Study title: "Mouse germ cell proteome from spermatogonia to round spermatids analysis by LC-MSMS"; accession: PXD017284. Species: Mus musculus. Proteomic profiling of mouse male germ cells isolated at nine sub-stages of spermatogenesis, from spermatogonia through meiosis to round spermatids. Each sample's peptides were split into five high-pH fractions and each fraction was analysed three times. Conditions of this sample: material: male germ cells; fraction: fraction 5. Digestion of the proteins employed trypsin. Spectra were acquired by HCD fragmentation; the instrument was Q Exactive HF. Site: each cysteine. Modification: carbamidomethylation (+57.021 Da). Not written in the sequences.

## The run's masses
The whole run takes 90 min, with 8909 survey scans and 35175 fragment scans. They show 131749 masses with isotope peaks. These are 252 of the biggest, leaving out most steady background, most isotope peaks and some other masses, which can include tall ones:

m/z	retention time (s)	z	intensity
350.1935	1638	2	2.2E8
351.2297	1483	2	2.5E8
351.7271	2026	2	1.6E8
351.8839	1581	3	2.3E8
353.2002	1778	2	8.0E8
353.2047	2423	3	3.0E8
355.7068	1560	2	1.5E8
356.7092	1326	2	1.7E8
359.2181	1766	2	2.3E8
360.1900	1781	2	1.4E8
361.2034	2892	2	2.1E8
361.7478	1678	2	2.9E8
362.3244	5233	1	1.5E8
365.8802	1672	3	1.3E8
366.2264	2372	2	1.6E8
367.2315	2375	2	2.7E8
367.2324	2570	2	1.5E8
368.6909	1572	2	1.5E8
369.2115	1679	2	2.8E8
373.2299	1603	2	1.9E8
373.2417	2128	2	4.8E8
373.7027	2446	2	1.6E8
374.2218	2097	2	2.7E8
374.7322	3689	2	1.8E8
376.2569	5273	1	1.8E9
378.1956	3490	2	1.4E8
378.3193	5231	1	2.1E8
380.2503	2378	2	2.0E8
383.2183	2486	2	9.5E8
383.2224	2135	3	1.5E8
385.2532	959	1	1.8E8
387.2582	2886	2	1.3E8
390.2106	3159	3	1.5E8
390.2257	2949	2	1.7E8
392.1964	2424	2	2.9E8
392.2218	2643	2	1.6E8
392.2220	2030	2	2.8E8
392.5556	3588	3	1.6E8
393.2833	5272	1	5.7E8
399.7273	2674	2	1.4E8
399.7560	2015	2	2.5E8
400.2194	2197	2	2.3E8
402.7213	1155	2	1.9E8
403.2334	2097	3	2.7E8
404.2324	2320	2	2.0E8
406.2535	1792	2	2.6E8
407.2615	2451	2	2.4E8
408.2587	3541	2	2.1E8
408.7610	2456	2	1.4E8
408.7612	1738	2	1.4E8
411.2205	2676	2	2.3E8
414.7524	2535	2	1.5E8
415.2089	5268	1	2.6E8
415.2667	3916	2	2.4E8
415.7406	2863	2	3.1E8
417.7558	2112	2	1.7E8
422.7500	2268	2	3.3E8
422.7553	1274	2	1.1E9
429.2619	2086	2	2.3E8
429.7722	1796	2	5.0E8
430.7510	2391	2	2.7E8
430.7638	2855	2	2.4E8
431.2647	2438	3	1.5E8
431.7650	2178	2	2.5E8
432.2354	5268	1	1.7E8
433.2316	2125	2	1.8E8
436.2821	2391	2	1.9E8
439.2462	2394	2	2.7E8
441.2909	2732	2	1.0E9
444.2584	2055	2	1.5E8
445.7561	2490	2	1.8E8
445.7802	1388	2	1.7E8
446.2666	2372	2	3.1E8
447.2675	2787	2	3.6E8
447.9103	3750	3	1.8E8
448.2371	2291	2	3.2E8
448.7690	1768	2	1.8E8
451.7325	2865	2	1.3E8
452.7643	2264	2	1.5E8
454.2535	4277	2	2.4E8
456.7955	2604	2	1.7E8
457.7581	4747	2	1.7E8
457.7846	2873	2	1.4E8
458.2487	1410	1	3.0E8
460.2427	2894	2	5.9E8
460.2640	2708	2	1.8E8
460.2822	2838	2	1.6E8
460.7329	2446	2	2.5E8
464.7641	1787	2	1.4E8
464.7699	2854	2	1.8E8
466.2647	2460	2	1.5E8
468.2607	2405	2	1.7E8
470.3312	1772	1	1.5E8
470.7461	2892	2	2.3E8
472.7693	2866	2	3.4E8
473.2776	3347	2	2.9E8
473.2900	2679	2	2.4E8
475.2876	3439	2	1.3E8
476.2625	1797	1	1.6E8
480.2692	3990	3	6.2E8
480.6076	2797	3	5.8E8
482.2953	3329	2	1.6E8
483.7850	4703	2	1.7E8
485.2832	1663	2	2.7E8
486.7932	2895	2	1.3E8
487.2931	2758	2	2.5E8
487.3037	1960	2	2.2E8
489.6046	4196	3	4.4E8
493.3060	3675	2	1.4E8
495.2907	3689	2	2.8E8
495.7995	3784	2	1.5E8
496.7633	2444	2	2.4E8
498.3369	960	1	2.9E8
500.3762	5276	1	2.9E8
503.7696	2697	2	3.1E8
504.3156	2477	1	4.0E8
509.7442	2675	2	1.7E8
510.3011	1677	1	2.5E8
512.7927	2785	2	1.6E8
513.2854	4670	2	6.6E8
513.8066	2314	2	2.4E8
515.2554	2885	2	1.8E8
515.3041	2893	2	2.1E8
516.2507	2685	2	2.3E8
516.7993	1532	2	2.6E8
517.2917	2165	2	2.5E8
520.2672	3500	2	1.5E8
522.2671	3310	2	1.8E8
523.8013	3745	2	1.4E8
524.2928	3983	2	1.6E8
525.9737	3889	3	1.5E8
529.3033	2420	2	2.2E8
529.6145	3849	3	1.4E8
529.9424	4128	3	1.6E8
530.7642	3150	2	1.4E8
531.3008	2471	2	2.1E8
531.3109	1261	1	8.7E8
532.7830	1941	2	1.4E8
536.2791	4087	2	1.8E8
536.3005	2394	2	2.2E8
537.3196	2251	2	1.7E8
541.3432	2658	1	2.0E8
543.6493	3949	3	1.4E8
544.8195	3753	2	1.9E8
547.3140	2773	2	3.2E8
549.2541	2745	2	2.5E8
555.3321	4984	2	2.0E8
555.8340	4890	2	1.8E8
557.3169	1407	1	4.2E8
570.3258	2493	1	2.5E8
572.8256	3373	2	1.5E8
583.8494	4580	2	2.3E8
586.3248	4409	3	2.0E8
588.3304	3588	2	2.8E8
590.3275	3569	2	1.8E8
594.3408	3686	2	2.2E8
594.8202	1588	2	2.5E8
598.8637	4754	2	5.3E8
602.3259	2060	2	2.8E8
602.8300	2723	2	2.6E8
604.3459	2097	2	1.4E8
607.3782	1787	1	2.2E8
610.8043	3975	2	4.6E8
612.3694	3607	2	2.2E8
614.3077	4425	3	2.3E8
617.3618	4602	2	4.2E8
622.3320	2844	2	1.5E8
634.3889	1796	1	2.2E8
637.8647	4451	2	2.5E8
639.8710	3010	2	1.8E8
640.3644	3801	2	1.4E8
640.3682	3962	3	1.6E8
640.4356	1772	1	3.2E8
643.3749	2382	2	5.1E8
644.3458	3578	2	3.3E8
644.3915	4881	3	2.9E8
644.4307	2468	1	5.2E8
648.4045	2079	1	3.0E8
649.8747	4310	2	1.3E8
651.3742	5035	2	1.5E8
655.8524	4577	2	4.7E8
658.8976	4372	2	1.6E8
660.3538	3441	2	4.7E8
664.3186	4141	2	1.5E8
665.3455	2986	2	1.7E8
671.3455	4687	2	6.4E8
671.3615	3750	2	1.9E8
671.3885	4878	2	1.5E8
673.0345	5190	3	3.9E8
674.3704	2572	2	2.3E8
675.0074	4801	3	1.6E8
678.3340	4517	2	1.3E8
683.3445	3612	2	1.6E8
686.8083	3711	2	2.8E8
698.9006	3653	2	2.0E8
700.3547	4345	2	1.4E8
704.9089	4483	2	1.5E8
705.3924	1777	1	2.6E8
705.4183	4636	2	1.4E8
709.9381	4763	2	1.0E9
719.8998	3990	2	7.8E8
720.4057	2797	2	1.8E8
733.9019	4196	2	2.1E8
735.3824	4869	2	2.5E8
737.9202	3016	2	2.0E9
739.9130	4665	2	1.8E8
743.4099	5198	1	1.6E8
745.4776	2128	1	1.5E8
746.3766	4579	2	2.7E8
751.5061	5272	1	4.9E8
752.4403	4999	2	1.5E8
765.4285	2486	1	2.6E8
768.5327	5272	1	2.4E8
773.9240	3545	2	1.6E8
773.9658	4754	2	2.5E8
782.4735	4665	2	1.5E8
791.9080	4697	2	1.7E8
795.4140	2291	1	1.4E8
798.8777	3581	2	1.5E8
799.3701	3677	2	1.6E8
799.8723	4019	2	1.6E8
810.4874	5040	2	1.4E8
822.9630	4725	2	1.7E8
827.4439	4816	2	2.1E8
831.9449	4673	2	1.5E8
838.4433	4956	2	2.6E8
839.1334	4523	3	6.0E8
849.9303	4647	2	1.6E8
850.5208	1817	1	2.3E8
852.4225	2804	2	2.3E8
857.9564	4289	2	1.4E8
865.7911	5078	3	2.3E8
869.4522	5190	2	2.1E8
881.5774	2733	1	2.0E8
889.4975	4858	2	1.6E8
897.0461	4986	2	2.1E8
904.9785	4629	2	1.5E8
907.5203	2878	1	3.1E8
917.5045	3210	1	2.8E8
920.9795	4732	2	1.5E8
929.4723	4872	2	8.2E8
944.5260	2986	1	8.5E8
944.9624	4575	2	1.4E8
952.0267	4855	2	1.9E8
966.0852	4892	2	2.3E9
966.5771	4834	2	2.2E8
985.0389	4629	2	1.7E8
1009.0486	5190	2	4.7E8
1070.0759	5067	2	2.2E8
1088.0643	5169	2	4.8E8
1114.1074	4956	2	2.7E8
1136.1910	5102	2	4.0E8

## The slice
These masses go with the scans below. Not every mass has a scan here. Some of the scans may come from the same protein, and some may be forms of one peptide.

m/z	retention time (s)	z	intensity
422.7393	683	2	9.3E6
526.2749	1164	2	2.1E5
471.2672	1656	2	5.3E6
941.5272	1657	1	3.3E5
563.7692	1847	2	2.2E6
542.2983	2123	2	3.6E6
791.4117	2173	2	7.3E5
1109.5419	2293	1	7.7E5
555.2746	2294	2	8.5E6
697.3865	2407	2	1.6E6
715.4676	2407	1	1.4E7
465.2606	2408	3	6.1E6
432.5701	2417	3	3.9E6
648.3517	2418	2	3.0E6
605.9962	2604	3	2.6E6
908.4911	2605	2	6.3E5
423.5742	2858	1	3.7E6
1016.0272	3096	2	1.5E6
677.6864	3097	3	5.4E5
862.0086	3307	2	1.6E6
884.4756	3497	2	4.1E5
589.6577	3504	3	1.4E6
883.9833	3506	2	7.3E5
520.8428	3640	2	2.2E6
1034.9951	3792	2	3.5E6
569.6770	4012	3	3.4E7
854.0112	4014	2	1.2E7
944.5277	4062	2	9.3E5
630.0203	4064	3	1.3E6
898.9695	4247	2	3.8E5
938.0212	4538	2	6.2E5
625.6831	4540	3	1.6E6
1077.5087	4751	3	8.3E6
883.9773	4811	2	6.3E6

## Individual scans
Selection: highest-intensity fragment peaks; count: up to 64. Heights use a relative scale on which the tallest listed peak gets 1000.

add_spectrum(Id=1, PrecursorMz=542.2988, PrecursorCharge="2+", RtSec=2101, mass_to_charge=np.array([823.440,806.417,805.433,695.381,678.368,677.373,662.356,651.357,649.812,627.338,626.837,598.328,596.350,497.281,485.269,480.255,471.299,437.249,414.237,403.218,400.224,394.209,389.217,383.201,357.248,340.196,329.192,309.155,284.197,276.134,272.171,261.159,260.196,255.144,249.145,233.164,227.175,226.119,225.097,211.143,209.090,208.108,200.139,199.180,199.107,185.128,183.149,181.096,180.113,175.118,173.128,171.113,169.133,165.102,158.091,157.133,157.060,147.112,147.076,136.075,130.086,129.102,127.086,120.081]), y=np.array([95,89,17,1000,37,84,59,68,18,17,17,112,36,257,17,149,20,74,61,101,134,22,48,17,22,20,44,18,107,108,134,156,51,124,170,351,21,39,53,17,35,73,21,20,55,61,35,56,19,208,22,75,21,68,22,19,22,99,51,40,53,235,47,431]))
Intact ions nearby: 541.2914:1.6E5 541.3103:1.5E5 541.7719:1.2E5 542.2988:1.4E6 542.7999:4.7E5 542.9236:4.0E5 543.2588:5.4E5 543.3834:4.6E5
Top candidate: IFQPTPPGAR (prob. 99%)
Source protein: Pre-mRNA-splicing factor ATP-dependent RNA helicase DHX16 (mKIAA0577, Q80TX4)
What each peak is:
120.08: imm F
158.09: y1-NH3
171.11: int PT-CO
175.12: y1
181.10: int PT-H2O
199.11: int PT
226.12: int QP
233.16: a2
249.15: y5 2+
261.16: b2
276.13: int FQ
383.20: y4-NH3
389.22: b3
400.22: y4
403.22: y8-H2O 2+
480.26: y5-NH3
497.28: y5
598.33: y6
677.37: y7-H2O
695.38: y7
805.43: y8-H2O
806.42: y8-NH3
823.44: y8

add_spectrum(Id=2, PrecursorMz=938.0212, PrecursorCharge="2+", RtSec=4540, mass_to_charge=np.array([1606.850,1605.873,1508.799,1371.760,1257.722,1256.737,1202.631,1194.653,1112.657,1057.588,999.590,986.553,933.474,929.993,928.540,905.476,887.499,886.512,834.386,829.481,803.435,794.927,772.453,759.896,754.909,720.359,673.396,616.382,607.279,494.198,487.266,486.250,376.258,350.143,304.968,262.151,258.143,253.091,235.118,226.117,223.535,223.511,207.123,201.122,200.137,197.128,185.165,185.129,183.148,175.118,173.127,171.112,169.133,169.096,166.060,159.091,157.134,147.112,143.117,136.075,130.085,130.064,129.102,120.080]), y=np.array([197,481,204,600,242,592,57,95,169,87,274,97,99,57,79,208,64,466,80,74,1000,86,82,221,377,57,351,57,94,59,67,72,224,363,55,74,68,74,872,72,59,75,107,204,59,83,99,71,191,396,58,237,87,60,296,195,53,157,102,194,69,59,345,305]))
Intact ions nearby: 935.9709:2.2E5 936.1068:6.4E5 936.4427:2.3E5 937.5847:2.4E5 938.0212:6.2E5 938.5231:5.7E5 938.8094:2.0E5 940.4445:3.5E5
Top candidate: GLVPHN[Deamidated]GSLINVGSLLQR (prob. 98%)
Source protein: Cell cycle and apoptosis regulator protein 2 (Ccar2, Q8VDP4)
What each peak is:
143.12: a2
169.13: int VP-CO
171.11: b2
173.13: int SL-CO
175.12: y1
197.13: int VP
201.12: int SL
207.12: int PH-CO
235.12: int PH
253.09: int HN[Deamidated]
258.14: int GSL
350.14: int PHN[Deamidated]
494.20: int PHN[Deamidated]GS
607.28: int PHN[Deamidated]GSL
616.38: y5
673.40: y6
754.91: y14 2+
772.45: y7
794.93: y15-NH3 2+
803.44: y15 2+
886.51: y8
999.59: y9
1112.66: y10
1202.63: b12
1256.74: y12
1371.76: y13
1508.80: y14
1605.87: y15

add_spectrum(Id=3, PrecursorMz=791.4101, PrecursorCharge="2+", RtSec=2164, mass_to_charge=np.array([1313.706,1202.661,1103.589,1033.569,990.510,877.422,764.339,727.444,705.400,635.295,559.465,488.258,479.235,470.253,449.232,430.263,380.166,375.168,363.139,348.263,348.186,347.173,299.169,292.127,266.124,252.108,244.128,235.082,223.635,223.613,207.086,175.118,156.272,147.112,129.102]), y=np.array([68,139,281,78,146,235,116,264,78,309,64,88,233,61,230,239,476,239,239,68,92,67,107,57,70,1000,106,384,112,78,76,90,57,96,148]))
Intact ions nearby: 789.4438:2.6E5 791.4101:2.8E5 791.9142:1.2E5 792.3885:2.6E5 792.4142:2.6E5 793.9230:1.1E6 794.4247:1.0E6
Top candidate: NHQVLIIEGETGSGK (prob. 99%)
Source protein: Pre-mRNA-splicing factor ATP-dependent RNA helicase DHX16 (mKIAA0577, Q80TX4)
What each peak is:
129.10: y1-H2O
147.11: y1
235.08: b2-NH3
252.11: b2
266.12: int HQ
348.19: y4
363.14: b3-NH3
380.17: b3
449.23: y5
479.24: b4
635.30: y7
705.40: b6
764.34: y8
877.42: y9
990.51: y10
1103.59: y11
1202.66: y12

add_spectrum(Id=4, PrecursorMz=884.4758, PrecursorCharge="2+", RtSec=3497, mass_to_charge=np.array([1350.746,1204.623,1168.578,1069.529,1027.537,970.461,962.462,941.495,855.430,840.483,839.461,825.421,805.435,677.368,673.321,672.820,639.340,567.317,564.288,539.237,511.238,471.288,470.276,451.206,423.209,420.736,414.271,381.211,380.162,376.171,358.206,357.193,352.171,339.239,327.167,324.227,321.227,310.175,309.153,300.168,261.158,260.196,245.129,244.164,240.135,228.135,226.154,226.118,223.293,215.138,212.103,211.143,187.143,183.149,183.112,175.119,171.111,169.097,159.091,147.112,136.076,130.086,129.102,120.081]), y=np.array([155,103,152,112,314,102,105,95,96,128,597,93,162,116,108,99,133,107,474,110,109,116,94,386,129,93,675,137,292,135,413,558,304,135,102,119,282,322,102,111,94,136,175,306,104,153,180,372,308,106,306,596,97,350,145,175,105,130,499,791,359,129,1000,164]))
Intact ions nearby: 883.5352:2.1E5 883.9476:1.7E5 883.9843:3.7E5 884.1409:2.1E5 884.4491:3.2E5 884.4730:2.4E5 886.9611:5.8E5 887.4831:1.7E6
Top candidate: KPLFIVVDSSNSVAYK isolated at M+1 (prob. 80%); KPLFIVVDSSN[Deamidated]SVAYK (prob. 10%)
The 1 Da shift has two readings: isotope or deamidation.
Source protein: Protein SCAI (Scai, Q8C8N2)
What each peak is (first sequence):
120.08: imm F
129.10: y1-H2O
130.09: y1-NH3
136.08: imm Y
147.11: y1
226.15: b2
310.18: y2
321.23: b3-H2O
339.24: b3
381.21: y3
567.32: y5
855.43: y8
970.46: y9
1069.53: y10
1168.58: y11

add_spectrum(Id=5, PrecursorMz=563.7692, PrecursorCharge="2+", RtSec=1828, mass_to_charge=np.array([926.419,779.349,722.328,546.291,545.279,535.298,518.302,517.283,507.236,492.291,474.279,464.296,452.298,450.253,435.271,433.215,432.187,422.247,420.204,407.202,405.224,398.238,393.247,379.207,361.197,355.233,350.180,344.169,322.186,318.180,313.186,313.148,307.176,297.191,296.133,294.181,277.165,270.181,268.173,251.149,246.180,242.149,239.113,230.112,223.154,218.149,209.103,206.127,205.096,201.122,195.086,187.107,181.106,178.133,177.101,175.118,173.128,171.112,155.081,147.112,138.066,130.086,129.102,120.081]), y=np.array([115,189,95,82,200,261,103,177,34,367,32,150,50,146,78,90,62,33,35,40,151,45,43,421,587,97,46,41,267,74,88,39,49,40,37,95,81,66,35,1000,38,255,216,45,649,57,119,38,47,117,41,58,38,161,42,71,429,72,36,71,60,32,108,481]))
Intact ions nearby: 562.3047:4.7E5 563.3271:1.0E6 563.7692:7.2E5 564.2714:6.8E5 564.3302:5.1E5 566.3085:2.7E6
Top candidate: SLFGGGTSSDAK (prob. 90%)
Source protein: Hypoxia up-regulated protein 1 (Hyou1, Q9JKR6)
What each peak is:
120.08: imm F
129.10: y1-H2O
130.09: y1-NH3
147.11: y1
173.13: a2
201.12: b2
218.15: y2
296.13: y6-NH3 2+
420.20: y4
507.24: y5
722.33: y8
779.35: y9
926.42: y10

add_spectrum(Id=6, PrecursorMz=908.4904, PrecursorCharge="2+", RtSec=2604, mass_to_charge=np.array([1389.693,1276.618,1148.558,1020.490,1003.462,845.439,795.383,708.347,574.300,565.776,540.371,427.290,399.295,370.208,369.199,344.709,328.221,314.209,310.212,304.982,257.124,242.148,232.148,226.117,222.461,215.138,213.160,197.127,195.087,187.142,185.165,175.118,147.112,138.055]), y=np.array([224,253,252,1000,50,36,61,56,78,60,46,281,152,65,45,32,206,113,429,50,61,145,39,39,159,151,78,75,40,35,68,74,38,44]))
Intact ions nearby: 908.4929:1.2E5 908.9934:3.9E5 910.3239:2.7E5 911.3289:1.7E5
Top candidate: ITLVLQQPQSGGPQGHR (prob. 99%)
Source protein: Chromodomain-helicase-DNA-binding protein 8 (Chd8, Q09XV5)
What each peak is:
175.12: y1
185.17: int LV-CO
187.14: a2
195.09: int GH
197.13: b2-H2O
213.16: int LV
215.14: b2
226.12: int QP
242.15: int LQ
257.12: int QQ
310.21: b3-H2O
314.21: int TLV
328.22: b3
369.20: y3
370.21: int LQQ
399.30: a4
427.29: b4
540.37: b5
565.78: y11-H2O 2+
708.35: y7
795.38: y8
1003.46: y10-NH3
1020.49: y10
1148.56: y11
1276.62: y12
1389.69: y13

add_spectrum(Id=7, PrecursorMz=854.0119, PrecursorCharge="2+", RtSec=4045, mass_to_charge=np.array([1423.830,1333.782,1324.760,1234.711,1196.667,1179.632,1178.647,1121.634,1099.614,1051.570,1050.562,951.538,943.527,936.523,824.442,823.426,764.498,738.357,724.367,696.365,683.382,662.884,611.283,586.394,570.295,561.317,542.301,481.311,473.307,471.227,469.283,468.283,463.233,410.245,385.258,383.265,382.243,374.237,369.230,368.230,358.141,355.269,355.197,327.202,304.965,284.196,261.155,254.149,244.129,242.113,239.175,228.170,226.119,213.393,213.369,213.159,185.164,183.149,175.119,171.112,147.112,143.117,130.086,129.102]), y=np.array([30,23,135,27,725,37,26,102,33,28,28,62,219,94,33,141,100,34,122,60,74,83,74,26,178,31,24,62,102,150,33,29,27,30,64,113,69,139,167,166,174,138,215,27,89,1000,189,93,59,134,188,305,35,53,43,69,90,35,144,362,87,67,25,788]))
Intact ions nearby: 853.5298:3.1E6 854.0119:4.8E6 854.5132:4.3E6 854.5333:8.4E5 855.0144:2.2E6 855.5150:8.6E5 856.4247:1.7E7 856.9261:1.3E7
Top candidate: VAIVKPGVPMEIVLNK (prob. 99%)
Source protein: Hypoxia up-regulated protein 1 (Hyou1, Q9JKR6)
What each peak is:
129.10: y1-H2O
130.09: y1-NH3
143.12: a2
147.11: y1
171.11: b2
185.16: int IV-CO
213.16: int IV
228.17: int VK
244.13: y2-NH3
254.15: int PGV
261.16: y2
284.20: b3
327.20: int VLN
355.27: a4
358.14: int PME
374.24: y3
382.24: int VKPG
383.27: b4
471.23: int PMEI
473.31: y4
561.32: b11 2+
570.30: int PMEIV
586.39: y5
611.28: int PGVPME
662.88: y12 2+
683.38: int PMEIVL
764.50: b8
943.53: y8
1099.61: y10
1121.63: b11
1178.65: y11-H2O
1179.63: y11-NH3
1196.67: y11
1234.71: b12
1324.76: y12
1333.78: b13
1423.83: y13

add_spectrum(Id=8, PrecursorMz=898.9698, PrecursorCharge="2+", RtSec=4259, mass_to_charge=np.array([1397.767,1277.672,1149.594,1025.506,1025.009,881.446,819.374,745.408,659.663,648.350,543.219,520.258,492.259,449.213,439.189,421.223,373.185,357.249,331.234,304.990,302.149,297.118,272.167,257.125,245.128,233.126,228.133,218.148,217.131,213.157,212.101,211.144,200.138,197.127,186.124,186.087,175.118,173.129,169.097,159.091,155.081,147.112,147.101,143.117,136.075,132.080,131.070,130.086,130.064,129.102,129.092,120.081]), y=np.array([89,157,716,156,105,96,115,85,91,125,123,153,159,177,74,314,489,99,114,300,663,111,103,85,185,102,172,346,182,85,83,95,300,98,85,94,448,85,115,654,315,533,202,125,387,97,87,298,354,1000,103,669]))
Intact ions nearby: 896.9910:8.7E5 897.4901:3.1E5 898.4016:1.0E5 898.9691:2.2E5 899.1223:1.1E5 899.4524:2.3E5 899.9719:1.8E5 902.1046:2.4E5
Top candidate: FPGFAKPGMEQYLLAK (prob. 99%)
Source protein: Sorting nexin-9 (Snx9, Q91VH2)
What each peak is:
120.08: imm F
129.10: y1-H2O
130.09: y1-NH3
136.08: imm Y
147.11: y1
200.14: y2-H2O
217.13: a2
218.15: y2
245.13: b2
302.15: b3
331.23: y3
373.19: int PGFA
421.22: a4
449.21: b4
492.26: a5
520.26: b5
543.22: int PGMEQ
648.35: b6
745.41: b7
1149.59: y10
1277.67: y11

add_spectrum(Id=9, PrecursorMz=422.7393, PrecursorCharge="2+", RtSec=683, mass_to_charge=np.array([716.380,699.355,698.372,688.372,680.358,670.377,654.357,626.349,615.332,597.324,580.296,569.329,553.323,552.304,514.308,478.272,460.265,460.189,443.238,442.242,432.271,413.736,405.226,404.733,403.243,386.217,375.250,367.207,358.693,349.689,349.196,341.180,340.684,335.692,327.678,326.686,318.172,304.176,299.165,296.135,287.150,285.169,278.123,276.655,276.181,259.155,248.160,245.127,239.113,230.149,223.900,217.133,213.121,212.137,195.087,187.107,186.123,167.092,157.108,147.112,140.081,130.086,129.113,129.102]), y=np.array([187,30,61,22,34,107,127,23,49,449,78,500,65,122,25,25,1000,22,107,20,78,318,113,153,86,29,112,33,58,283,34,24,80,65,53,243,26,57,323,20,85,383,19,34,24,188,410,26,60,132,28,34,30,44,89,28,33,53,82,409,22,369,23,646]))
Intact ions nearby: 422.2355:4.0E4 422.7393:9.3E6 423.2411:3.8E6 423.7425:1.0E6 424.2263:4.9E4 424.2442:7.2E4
Top candidate: RFVGHTK (prob. 99%)
Source protein: Small ribosomal subunit protein RACK1 (Rack1, P68040)
What each peak is:
129.10: y1-H2O
129.11: a1
130.09: y1-NH3
147.11: y1
167.09: int GH-CO
195.09: int GH
230.15: y2-H2O
239.11: int HT
248.16: y2
276.18: a2
278.12: int GHT-H2O
287.15: b2-NH3
296.14: int GHT
299.17: b5 2+
304.18: b2
340.68: b6-H2O 2+
341.18: b6-NH3 2+
349.69: b6 2+
367.21: y3-H2O
375.25: a3
386.22: b3-NH3
403.24: b3
413.74: p-H2O 2+
432.27: a4
442.24: y4
443.24: b4-NH3
460.27: b4
569.33: a5
580.30: b5-NH3
597.32: b5
670.38: a6
680.36: b6-H2O
688.37: y6
698.37: b6

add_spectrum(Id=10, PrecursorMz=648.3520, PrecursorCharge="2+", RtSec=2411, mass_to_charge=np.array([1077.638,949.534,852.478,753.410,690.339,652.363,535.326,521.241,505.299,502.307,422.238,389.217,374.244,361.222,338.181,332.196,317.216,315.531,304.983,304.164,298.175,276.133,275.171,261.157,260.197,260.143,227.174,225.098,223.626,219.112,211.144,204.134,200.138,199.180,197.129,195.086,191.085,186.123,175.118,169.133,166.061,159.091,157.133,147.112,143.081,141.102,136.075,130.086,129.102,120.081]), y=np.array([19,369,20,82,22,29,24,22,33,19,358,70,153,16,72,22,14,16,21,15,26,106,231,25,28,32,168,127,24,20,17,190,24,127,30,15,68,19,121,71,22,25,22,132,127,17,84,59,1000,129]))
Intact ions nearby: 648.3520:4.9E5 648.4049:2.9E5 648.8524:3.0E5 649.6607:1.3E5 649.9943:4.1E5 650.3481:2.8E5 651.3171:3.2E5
Top candidate: SMKPVTFSTGIK (prob. 99%)
Source protein: CDK-activating kinase assembly factor MAT1 (Mnat1, P51949)
What each peak is:
120.08: imm F
129.10: y1-H2O
130.09: y1-NH3
147.11: y1
191.09: a2
260.20: y2
298.18: int PVT
317.22: y3
505.30: y5
652.36: y6
753.41: y7
852.48: y8
949.53: y9
1077.64: y10

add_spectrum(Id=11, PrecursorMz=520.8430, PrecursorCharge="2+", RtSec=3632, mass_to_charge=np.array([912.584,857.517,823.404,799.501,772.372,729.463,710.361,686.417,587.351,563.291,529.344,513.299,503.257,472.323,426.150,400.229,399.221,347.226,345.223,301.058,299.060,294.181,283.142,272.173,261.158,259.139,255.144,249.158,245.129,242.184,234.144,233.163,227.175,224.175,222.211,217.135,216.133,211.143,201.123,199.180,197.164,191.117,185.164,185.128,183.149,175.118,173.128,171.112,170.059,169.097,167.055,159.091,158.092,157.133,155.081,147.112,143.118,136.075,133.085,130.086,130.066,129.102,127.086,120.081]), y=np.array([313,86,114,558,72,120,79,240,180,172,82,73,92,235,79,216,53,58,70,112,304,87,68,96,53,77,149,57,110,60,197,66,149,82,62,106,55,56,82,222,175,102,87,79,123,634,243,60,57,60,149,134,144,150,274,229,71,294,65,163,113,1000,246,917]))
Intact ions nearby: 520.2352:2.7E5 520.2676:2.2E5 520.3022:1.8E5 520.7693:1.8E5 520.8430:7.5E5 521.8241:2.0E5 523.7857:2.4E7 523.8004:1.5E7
Top candidate: KLLVDAILR (prob. 99%)
Source protein: Ufm1-specific protease 2 (Ufsp2, Q99K23)
What each peak is:
158.09: y1-NH3
175.12: y1
224.18: b2-H2O
242.18: b2
294.18: y5 2+
399.22: int LVDA
472.32: y4
587.35: y5
686.42: y6
799.50: y7
912.58: y8
Further peaks fit a co-eluting peptide: ALQSLALGLR (2+, m/z 521.32): b2 185.13, y3 345.22, b5 513.30, y5 529.34, y7 729.46, y8 857.52

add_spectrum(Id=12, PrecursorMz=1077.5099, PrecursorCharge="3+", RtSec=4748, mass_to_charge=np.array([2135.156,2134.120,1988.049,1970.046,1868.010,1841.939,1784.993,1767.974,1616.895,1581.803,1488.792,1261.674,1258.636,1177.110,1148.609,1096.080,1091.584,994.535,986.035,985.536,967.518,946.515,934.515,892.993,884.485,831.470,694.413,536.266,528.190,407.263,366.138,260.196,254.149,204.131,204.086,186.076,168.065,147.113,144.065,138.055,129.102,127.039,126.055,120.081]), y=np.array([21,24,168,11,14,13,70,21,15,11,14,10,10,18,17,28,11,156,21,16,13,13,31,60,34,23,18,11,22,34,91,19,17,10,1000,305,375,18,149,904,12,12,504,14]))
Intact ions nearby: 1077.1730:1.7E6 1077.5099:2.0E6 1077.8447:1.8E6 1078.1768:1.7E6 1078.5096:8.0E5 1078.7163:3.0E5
Top candidate: LSALDNLLN[Glycan:HexNAc4Hex3Fuc1]HSSIFLK isolated at M+1 (prob. 90%)
Source protein: Hypoxia up-regulated protein 1 (Hyou1, Q9JKR6)
What each peak is:
120.08: imm F
129.10: y1-H2O
138.06: ox HexNAc fragment
144.07: ox HexNAc fragment
147.11: y1
168.07: ox HexNAc-2H2O
186.08: ox HexNAc-H2O
204.09: ox HexNAc
254.15: b3-H2O
260.20: y2
366.14: ox HexHexNAc
407.26: y3
528.19: ox Hex2HexNAc
694.41: y6
831.47: y7
892.99: Y0 2+
994.54: Y1 2+
1091.58: b10
1096.08: Y2 2+
1177.11: Y3 2+
1784.99: Y0
2134.12: Y1+Fuc

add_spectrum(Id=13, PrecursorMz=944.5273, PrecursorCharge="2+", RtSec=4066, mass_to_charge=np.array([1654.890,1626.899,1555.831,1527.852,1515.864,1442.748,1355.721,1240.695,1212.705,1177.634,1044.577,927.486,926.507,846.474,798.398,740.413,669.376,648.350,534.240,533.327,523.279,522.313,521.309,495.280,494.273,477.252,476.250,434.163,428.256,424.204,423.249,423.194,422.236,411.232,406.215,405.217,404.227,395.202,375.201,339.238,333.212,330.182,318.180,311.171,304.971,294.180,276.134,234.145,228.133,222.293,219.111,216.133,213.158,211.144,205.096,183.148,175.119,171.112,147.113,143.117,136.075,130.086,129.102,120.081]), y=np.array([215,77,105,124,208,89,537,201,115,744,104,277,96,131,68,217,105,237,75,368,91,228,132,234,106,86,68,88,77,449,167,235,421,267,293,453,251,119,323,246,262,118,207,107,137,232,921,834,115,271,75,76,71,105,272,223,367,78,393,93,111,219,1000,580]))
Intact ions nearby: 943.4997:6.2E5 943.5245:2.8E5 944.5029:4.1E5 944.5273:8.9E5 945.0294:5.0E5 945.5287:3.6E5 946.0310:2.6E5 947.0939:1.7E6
Top candidate: GLFSAITRPTPVN[Deamidated]SLVSK (prob. 98%)
Source protein: E3 UFM1-protein ligase 1 (Ufl1, Q8CCJ3)
What each peak is:
120.08: imm F
129.10: y1-H2O
130.09: y1-NH3
143.12: a2
147.11: y1
171.11: b2
216.13: y2-H2O
234.15: y2
318.18: b3
333.21: y3
405.22: b4
476.25: b5
533.33: y5
648.35: y6
669.38: b13-H2O 2+
846.47: b8
926.51: b9-NH3
1044.58: b10
1212.71: a12
1240.70: b12
1355.72: b13
1442.75: b14
1527.85: a15
1555.83: b15
1654.89: b16

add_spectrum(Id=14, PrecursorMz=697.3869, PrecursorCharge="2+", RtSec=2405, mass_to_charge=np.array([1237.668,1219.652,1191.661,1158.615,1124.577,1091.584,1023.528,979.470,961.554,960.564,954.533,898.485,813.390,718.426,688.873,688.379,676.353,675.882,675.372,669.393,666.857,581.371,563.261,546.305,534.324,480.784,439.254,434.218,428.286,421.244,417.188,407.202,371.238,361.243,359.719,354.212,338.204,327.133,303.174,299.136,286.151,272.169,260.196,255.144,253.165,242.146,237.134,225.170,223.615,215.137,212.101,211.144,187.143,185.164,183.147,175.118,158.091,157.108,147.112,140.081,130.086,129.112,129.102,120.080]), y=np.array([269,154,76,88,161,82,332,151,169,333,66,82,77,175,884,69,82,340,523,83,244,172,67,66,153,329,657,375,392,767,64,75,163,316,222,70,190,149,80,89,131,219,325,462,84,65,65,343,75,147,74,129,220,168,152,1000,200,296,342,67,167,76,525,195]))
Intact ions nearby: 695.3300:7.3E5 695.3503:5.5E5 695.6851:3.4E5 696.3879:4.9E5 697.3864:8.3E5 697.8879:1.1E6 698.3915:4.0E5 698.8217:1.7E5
Top candidate: RLTPLHLEMQR (prob. 99%)
Source protein: Cell cycle and apoptosis regulator protein 2 (Ccar2, Q8VDP4)
What each peak is:
129.11: a1
157.11: y1-H2O
158.09: y1-NH3
175.12: y1
183.15: int PL-CO
187.14: int LT-CO
211.14: int PL
215.14: int LT
253.17: b2-NH3
286.15: y2-NH3
303.17: y2
354.21: b3-NH3
359.72: b6 2+
371.24: b3
407.20: y6 2+
417.19: y3-NH3
434.22: y3
480.78: b8 2+
546.31: b9 2+
563.26: y4
581.37: b5
676.35: y5
688.38: p-H2O 2+
688.87: p-NH3 2+
718.43: b6
813.39: y6
960.56: b8
1023.53: y8
1091.58: b9
1124.58: y9
1191.66: a10
1219.65: b10
1237.67: y10

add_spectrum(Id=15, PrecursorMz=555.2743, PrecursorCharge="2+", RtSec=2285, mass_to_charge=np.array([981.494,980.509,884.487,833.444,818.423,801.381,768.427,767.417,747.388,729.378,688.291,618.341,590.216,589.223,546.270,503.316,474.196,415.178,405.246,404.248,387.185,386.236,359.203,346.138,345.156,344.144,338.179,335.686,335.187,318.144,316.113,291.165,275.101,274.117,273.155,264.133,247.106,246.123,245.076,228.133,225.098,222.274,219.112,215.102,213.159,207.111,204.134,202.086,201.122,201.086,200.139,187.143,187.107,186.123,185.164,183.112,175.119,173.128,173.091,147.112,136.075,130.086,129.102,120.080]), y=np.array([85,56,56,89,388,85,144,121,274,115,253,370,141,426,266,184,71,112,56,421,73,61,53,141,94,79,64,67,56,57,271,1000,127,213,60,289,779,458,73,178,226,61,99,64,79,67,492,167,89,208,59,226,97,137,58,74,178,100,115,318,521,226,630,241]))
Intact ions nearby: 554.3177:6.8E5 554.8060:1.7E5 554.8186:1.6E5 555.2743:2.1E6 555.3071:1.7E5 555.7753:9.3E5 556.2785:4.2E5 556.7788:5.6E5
Top candidate: QYAEDVLSGK (prob. 99%)
Source protein: Eukaryotic translation initiation factor 3 subunit F (Eif3f, Q9DCH4)
What each peak is:
129.10: y1-H2O
130.09: y1-NH3
136.08: imm Y
147.11: y1
173.09: int AE-CO
173.13: int LS-CO
183.11: int LS-H2O
185.16: int VL-CO
186.12: y2-H2O
187.11: y2-NH3
201.09: int AE
201.12: int LS
204.13: y2
213.16: int VL
215.10: int DV
245.08: int ED
264.13: a2
273.16: y3-H2O
274.12: b2-H2O
275.10: b2-NH3
291.17: y3
316.11: int AED
344.14: int EDV
345.16: b3-H2O
346.14: b3-NH3
386.24: y4-H2O
404.25: y4
415.18: int AEDV
474.20: b4-H2O
503.32: y5
546.27: p-H2O 2+
589.22: b5-H2O
618.34: y6
688.29: b6-H2O
729.38: y7-H2O
747.39: y7
801.38: b7-H2O
818.42: y8

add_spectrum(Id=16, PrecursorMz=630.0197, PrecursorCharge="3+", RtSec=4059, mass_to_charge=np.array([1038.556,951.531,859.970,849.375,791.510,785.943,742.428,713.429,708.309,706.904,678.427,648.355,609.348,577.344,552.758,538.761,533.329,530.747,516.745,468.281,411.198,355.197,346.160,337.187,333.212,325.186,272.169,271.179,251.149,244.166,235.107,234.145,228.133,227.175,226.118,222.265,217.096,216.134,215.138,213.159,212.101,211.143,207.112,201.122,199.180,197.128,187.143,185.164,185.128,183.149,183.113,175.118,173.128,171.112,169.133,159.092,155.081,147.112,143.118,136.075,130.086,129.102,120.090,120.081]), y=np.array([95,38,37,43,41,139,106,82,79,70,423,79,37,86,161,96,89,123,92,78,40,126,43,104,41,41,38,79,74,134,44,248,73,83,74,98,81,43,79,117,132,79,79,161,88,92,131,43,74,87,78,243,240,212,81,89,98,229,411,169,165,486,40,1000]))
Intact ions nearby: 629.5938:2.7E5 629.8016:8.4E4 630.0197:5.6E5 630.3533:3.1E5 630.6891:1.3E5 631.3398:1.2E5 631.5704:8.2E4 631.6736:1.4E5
The same neutral mass as scan 13, in a different charge state and at about the same time. Recurring here: that scan's b2, y1, y2, y3, y5 and y6.
Top candidate: GLFSAITRPTPVN[Deamidated]SLVSK (prob. 98%)
Source protein: E3 UFM1-protein ligase 1 (Ufl1, Q8CCJ3)
What each peak is:
120.08: imm F
129.10: y1-H2O
130.09: y1-NH3
143.12: a2
147.11: y1
171.11: b2
215.14: y4-NH3 2+
216.13: y2-H2O
234.15: y2
333.21: y3
533.33: y5
648.36: y6
706.90: y13 2+
742.43: y14 2+
785.94: y15 2+

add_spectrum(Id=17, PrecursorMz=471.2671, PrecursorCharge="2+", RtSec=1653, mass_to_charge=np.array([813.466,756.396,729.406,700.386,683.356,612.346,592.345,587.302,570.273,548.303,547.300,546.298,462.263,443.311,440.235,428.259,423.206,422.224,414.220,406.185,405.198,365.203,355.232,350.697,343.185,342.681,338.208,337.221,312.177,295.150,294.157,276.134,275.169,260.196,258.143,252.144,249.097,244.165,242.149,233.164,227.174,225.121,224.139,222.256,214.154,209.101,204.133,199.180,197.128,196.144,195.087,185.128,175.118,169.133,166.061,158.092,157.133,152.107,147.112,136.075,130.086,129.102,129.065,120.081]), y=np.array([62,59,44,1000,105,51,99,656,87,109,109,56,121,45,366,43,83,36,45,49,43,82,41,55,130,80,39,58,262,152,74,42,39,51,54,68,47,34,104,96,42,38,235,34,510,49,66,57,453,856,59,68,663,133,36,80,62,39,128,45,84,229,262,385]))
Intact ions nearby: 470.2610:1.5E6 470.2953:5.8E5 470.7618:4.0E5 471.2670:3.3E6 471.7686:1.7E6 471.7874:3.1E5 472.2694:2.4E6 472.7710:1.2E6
Top candidate: QILFQHR (prob. 99%)
Source protein: E3 UFM1-protein ligase 1 (Ufl1, Q8CCJ3)
What each peak is:
120.08: imm F
158.09: y1-NH3
175.12: y1
199.18: int IL-CO
214.15: a2
224.14: b2-H2O
225.12: b2-NH3
227.17: int IL
242.15: b2
276.13: int FQ
294.16: y4 2+
295.15: y2-NH3
312.18: y2
337.22: b3-H2O
338.21: b3-NH3
350.70: y5 2+
355.23: b3
422.22: y3-H2O
423.21: y3-NH3
440.24: y3
462.26: p-H2O 2+
570.27: y4-NH3
587.30: y4
612.35: b5-H2O
683.36: y5-NH3
700.39: y5
813.47: y6

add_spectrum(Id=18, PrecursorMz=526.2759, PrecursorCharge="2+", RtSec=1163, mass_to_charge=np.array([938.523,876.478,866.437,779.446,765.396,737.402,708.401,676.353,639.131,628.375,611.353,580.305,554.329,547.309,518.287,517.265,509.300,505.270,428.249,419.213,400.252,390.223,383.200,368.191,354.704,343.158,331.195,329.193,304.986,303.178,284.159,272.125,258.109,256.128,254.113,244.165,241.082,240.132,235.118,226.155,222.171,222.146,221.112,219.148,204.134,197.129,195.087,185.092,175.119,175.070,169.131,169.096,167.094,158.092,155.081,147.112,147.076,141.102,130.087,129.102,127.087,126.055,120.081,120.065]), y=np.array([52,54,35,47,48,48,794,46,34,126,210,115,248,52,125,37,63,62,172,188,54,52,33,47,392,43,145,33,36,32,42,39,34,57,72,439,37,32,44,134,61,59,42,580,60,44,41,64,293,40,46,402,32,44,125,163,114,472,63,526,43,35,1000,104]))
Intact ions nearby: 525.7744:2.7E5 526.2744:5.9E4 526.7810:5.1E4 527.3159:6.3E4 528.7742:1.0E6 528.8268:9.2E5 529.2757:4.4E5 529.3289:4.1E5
Top candidate: unknown

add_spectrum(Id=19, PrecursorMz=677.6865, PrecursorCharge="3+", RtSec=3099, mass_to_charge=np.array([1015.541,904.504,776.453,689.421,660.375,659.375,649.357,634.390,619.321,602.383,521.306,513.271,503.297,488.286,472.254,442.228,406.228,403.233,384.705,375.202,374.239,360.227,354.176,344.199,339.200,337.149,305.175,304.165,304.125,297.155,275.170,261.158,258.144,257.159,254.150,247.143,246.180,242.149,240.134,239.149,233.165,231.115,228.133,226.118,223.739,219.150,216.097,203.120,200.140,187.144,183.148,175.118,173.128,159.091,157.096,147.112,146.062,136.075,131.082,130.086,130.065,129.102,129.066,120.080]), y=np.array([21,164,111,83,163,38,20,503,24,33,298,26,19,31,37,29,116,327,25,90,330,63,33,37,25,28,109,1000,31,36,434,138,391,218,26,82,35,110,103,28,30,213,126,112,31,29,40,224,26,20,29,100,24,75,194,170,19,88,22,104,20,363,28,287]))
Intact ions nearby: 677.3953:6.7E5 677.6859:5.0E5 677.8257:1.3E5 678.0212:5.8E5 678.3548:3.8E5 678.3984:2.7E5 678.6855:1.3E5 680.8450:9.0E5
Top candidate: MVLQPQAGSSQGASSGLSVVK (prob. 99%)
Source protein: Chromodomain-helicase-DNA-binding protein 8 (Chd8, Q09XV5)
What each peak is:
129.10: y1-H2O
130.09: y1-NH3
147.11: y1
173.13: y3 2+
203.12: a2
231.12: b2
246.18: y2
344.20: b3
472.25: b4
602.38: y6
689.42: y7
776.45: y8
904.50: y10
1015.54: y11-NH3

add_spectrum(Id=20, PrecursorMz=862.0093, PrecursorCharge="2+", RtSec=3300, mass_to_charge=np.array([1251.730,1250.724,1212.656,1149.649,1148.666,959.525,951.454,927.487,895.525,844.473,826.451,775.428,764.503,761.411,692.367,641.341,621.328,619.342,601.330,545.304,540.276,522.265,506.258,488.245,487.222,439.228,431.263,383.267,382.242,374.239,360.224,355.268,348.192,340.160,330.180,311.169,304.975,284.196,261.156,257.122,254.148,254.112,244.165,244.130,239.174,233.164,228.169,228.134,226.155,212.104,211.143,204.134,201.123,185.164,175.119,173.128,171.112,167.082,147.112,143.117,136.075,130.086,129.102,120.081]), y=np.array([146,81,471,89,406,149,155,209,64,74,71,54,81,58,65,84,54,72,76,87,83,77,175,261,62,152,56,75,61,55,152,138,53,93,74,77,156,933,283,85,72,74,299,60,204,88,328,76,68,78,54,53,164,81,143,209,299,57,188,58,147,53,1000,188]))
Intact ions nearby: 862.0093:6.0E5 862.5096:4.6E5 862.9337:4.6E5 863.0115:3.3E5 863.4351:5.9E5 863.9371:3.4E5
Compared with scan 7, this peptide measures about 15.99 Da heavier. Recurring here: that scan's b2, b3, b4, b8, y1, y2 and y3. Shifted by that mass: scan 7's b12 to 1250.72, y8 to 959.53, y11 to 1212.66.
Top candidate: VAIVKPGVPM[Oxidation]EIVLNK (prob. 99%)
Source protein: Hypoxia up-regulated protein 1 (Hyou1, Q9JKR6)
What each peak is:
129.10: y1-H2O
130.09: y1-NH3
143.12: a2
147.11: y1
171.11: b2
244.13: y2-NH3
254.15: int PGV
261.16: y2
284.20: b3
355.27: a4
374.24: y3
382.24: int VKPG
383.27: b4
487.22: int PM[Oxidation]EI
764.50: b8
844.47: y7-H2O
895.53: y8-CH4SO
959.53: y8
1148.67: y11-CH4SO
1212.66: y11
1250.72: b12

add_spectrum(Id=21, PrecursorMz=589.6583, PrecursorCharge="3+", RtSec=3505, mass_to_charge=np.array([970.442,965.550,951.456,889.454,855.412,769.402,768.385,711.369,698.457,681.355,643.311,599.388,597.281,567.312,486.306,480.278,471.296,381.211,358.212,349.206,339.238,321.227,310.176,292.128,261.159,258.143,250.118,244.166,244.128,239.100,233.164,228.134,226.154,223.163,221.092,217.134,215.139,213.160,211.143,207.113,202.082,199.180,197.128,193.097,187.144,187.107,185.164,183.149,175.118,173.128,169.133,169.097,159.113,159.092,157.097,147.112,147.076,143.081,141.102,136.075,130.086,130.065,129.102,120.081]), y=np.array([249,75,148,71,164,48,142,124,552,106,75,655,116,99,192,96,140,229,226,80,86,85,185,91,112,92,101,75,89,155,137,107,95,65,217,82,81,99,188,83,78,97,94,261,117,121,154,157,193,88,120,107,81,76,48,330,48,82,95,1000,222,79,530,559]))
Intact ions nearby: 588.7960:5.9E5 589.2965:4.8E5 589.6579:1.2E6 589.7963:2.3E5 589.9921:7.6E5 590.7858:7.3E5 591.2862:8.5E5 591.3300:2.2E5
Top candidate: KPLFIVVDSSNSVAYK (prob. 99%)
Source protein: Protein SCAI (Scai, Q8C8N2)
What each peak is:
120.08: imm F
129.10: y1-H2O
130.09: y1-NH3
136.08: imm Y
147.08: y2-NH3 2+
147.11: y1
159.11: int SV-CO
169.10: int SV-H2O
183.15: int PL-CO
185.16: int IV-CO
187.11: int SV
202.08: int SN
211.14: int PL
213.16: int IV
226.15: b2
233.16: int LF-CO
258.14: int SVA
261.16: int LF
310.18: y2
321.23: b3-H2O
339.24: b3
358.21: int PLF
381.21: y3
471.30: int PLFI
480.28: y4
486.31: b4
567.31: y5
599.39: b5
681.36: y6
698.46: b6
768.39: y7
855.41: y8
970.44: y9

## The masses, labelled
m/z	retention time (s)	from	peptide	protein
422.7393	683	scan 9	RFVGHTK	Rack1
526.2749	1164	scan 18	unknown	-
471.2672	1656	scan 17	QILFQHR	Ufl1
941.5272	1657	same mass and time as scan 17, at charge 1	QILFQHR	Ufl1
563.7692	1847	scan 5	SLFGGGTSSDAK	Hyou1
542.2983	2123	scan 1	IFQPTPPGAR	Pre-mRNA-splicing factor ATP-dependent RNA helicase DHX16 (Q80TX4)
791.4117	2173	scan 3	NHQVLIIEGETGSGK	Pre-mRNA-splicing factor ATP-dependent RNA helicase DHX16 (Q80TX4)
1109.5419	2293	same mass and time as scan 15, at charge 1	QYAEDVLSGK	Eif3f
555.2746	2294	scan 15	QYAEDVLSGK	Eif3f
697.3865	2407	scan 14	RLTPLHLEMQR	Ccar2
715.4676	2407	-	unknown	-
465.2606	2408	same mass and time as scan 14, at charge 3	RLTPLHLEMQR	Ccar2
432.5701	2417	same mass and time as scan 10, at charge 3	SMKPVTFSTGIK	Mnat1
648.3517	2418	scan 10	SMKPVTFSTGIK	Mnat1
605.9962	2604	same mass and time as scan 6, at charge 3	ITLVLQQPQSGGPQGHR	Chd8
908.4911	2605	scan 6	ITLVLQQPQSGGPQGHR	Chd8
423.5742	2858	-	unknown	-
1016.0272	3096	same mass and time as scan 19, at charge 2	MVLQPQAGSSQGASSGLSVVK	Chd8
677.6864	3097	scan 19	MVLQPQAGSSQGASSGLSVVK	Chd8
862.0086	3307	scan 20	VAIVKPGVPM[Oxidation]EIVLNK	Hyou1
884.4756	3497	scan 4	KPLFIVVDSSNSVAYK isolated at M+1 (uncertain)	Scai
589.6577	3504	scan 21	KPLFIVVDSSNSVAYK	Scai
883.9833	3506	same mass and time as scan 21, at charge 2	KPLFIVVDSSNSVAYK	Scai
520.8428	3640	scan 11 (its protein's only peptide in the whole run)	KLLVDAILR	Ufsp2 (rests on one peptide)
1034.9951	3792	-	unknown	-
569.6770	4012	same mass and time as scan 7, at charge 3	VAIVKPGVPMEIVLNK	Hyou1
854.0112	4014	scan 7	VAIVKPGVPMEIVLNK	Hyou1
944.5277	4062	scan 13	GLFSAITRPTPVN[Deamidated]SLVSK	Ufl1
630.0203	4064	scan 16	GLFSAITRPTPVN[Deamidated]SLVSK	Ufl1
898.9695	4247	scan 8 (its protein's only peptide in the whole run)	FPGFAKPGMEQYLLAK	Snx9 (rests on one peptide)
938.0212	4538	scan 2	GLVPHN[Deamidated]GSLINVGSLLQR	Ccar2
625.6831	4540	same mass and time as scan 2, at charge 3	GLVPHN[Deamidated]GSLINVGSLLQR	Ccar2
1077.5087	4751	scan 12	LSALDNLLN[Glycan:HexNAc4Hex3Fuc1]HSSIFLK isolated at M+1	Hyou1
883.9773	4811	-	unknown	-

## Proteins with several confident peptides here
- Scans 1 and 3: 2 peptides of Pre-mRNA-splicing factor ATP-dependent RNA helicase DHX16 (mKIAA0577, Q80TX4). These scans cover residues 419-433 and 636-645 of its 1018 residues.
- Scans 2 and 14: 2 peptides of Cell cycle and apoptosis regulator protein 2 (Ccar2, Q8VDP4). These scans cover residues 800-817 and 894-904 of its 922 residues.
- Scans 5, 7, 12 and 20: 3 peptides of Hypoxia up-regulated protein 1 (Hyou1, Q9JKR6). These scans cover residues 47-62, 583-594 and 822-837 of its 999 residues.
- Scans 6 and 19: 2 peptides of Chromodomain-helicase-DNA-binding protein 8 (Chd8, Q09XV5). These scans cover residues 287-303 and 402-422 of its 2582 residues.
- Scans 13, 16 and 17: 2 peptides of E3 UFM1-protein ligase 1 (Ufl1, Q8CCJ3). These scans cover residues 192-209 and 662-668 of its 793 residues.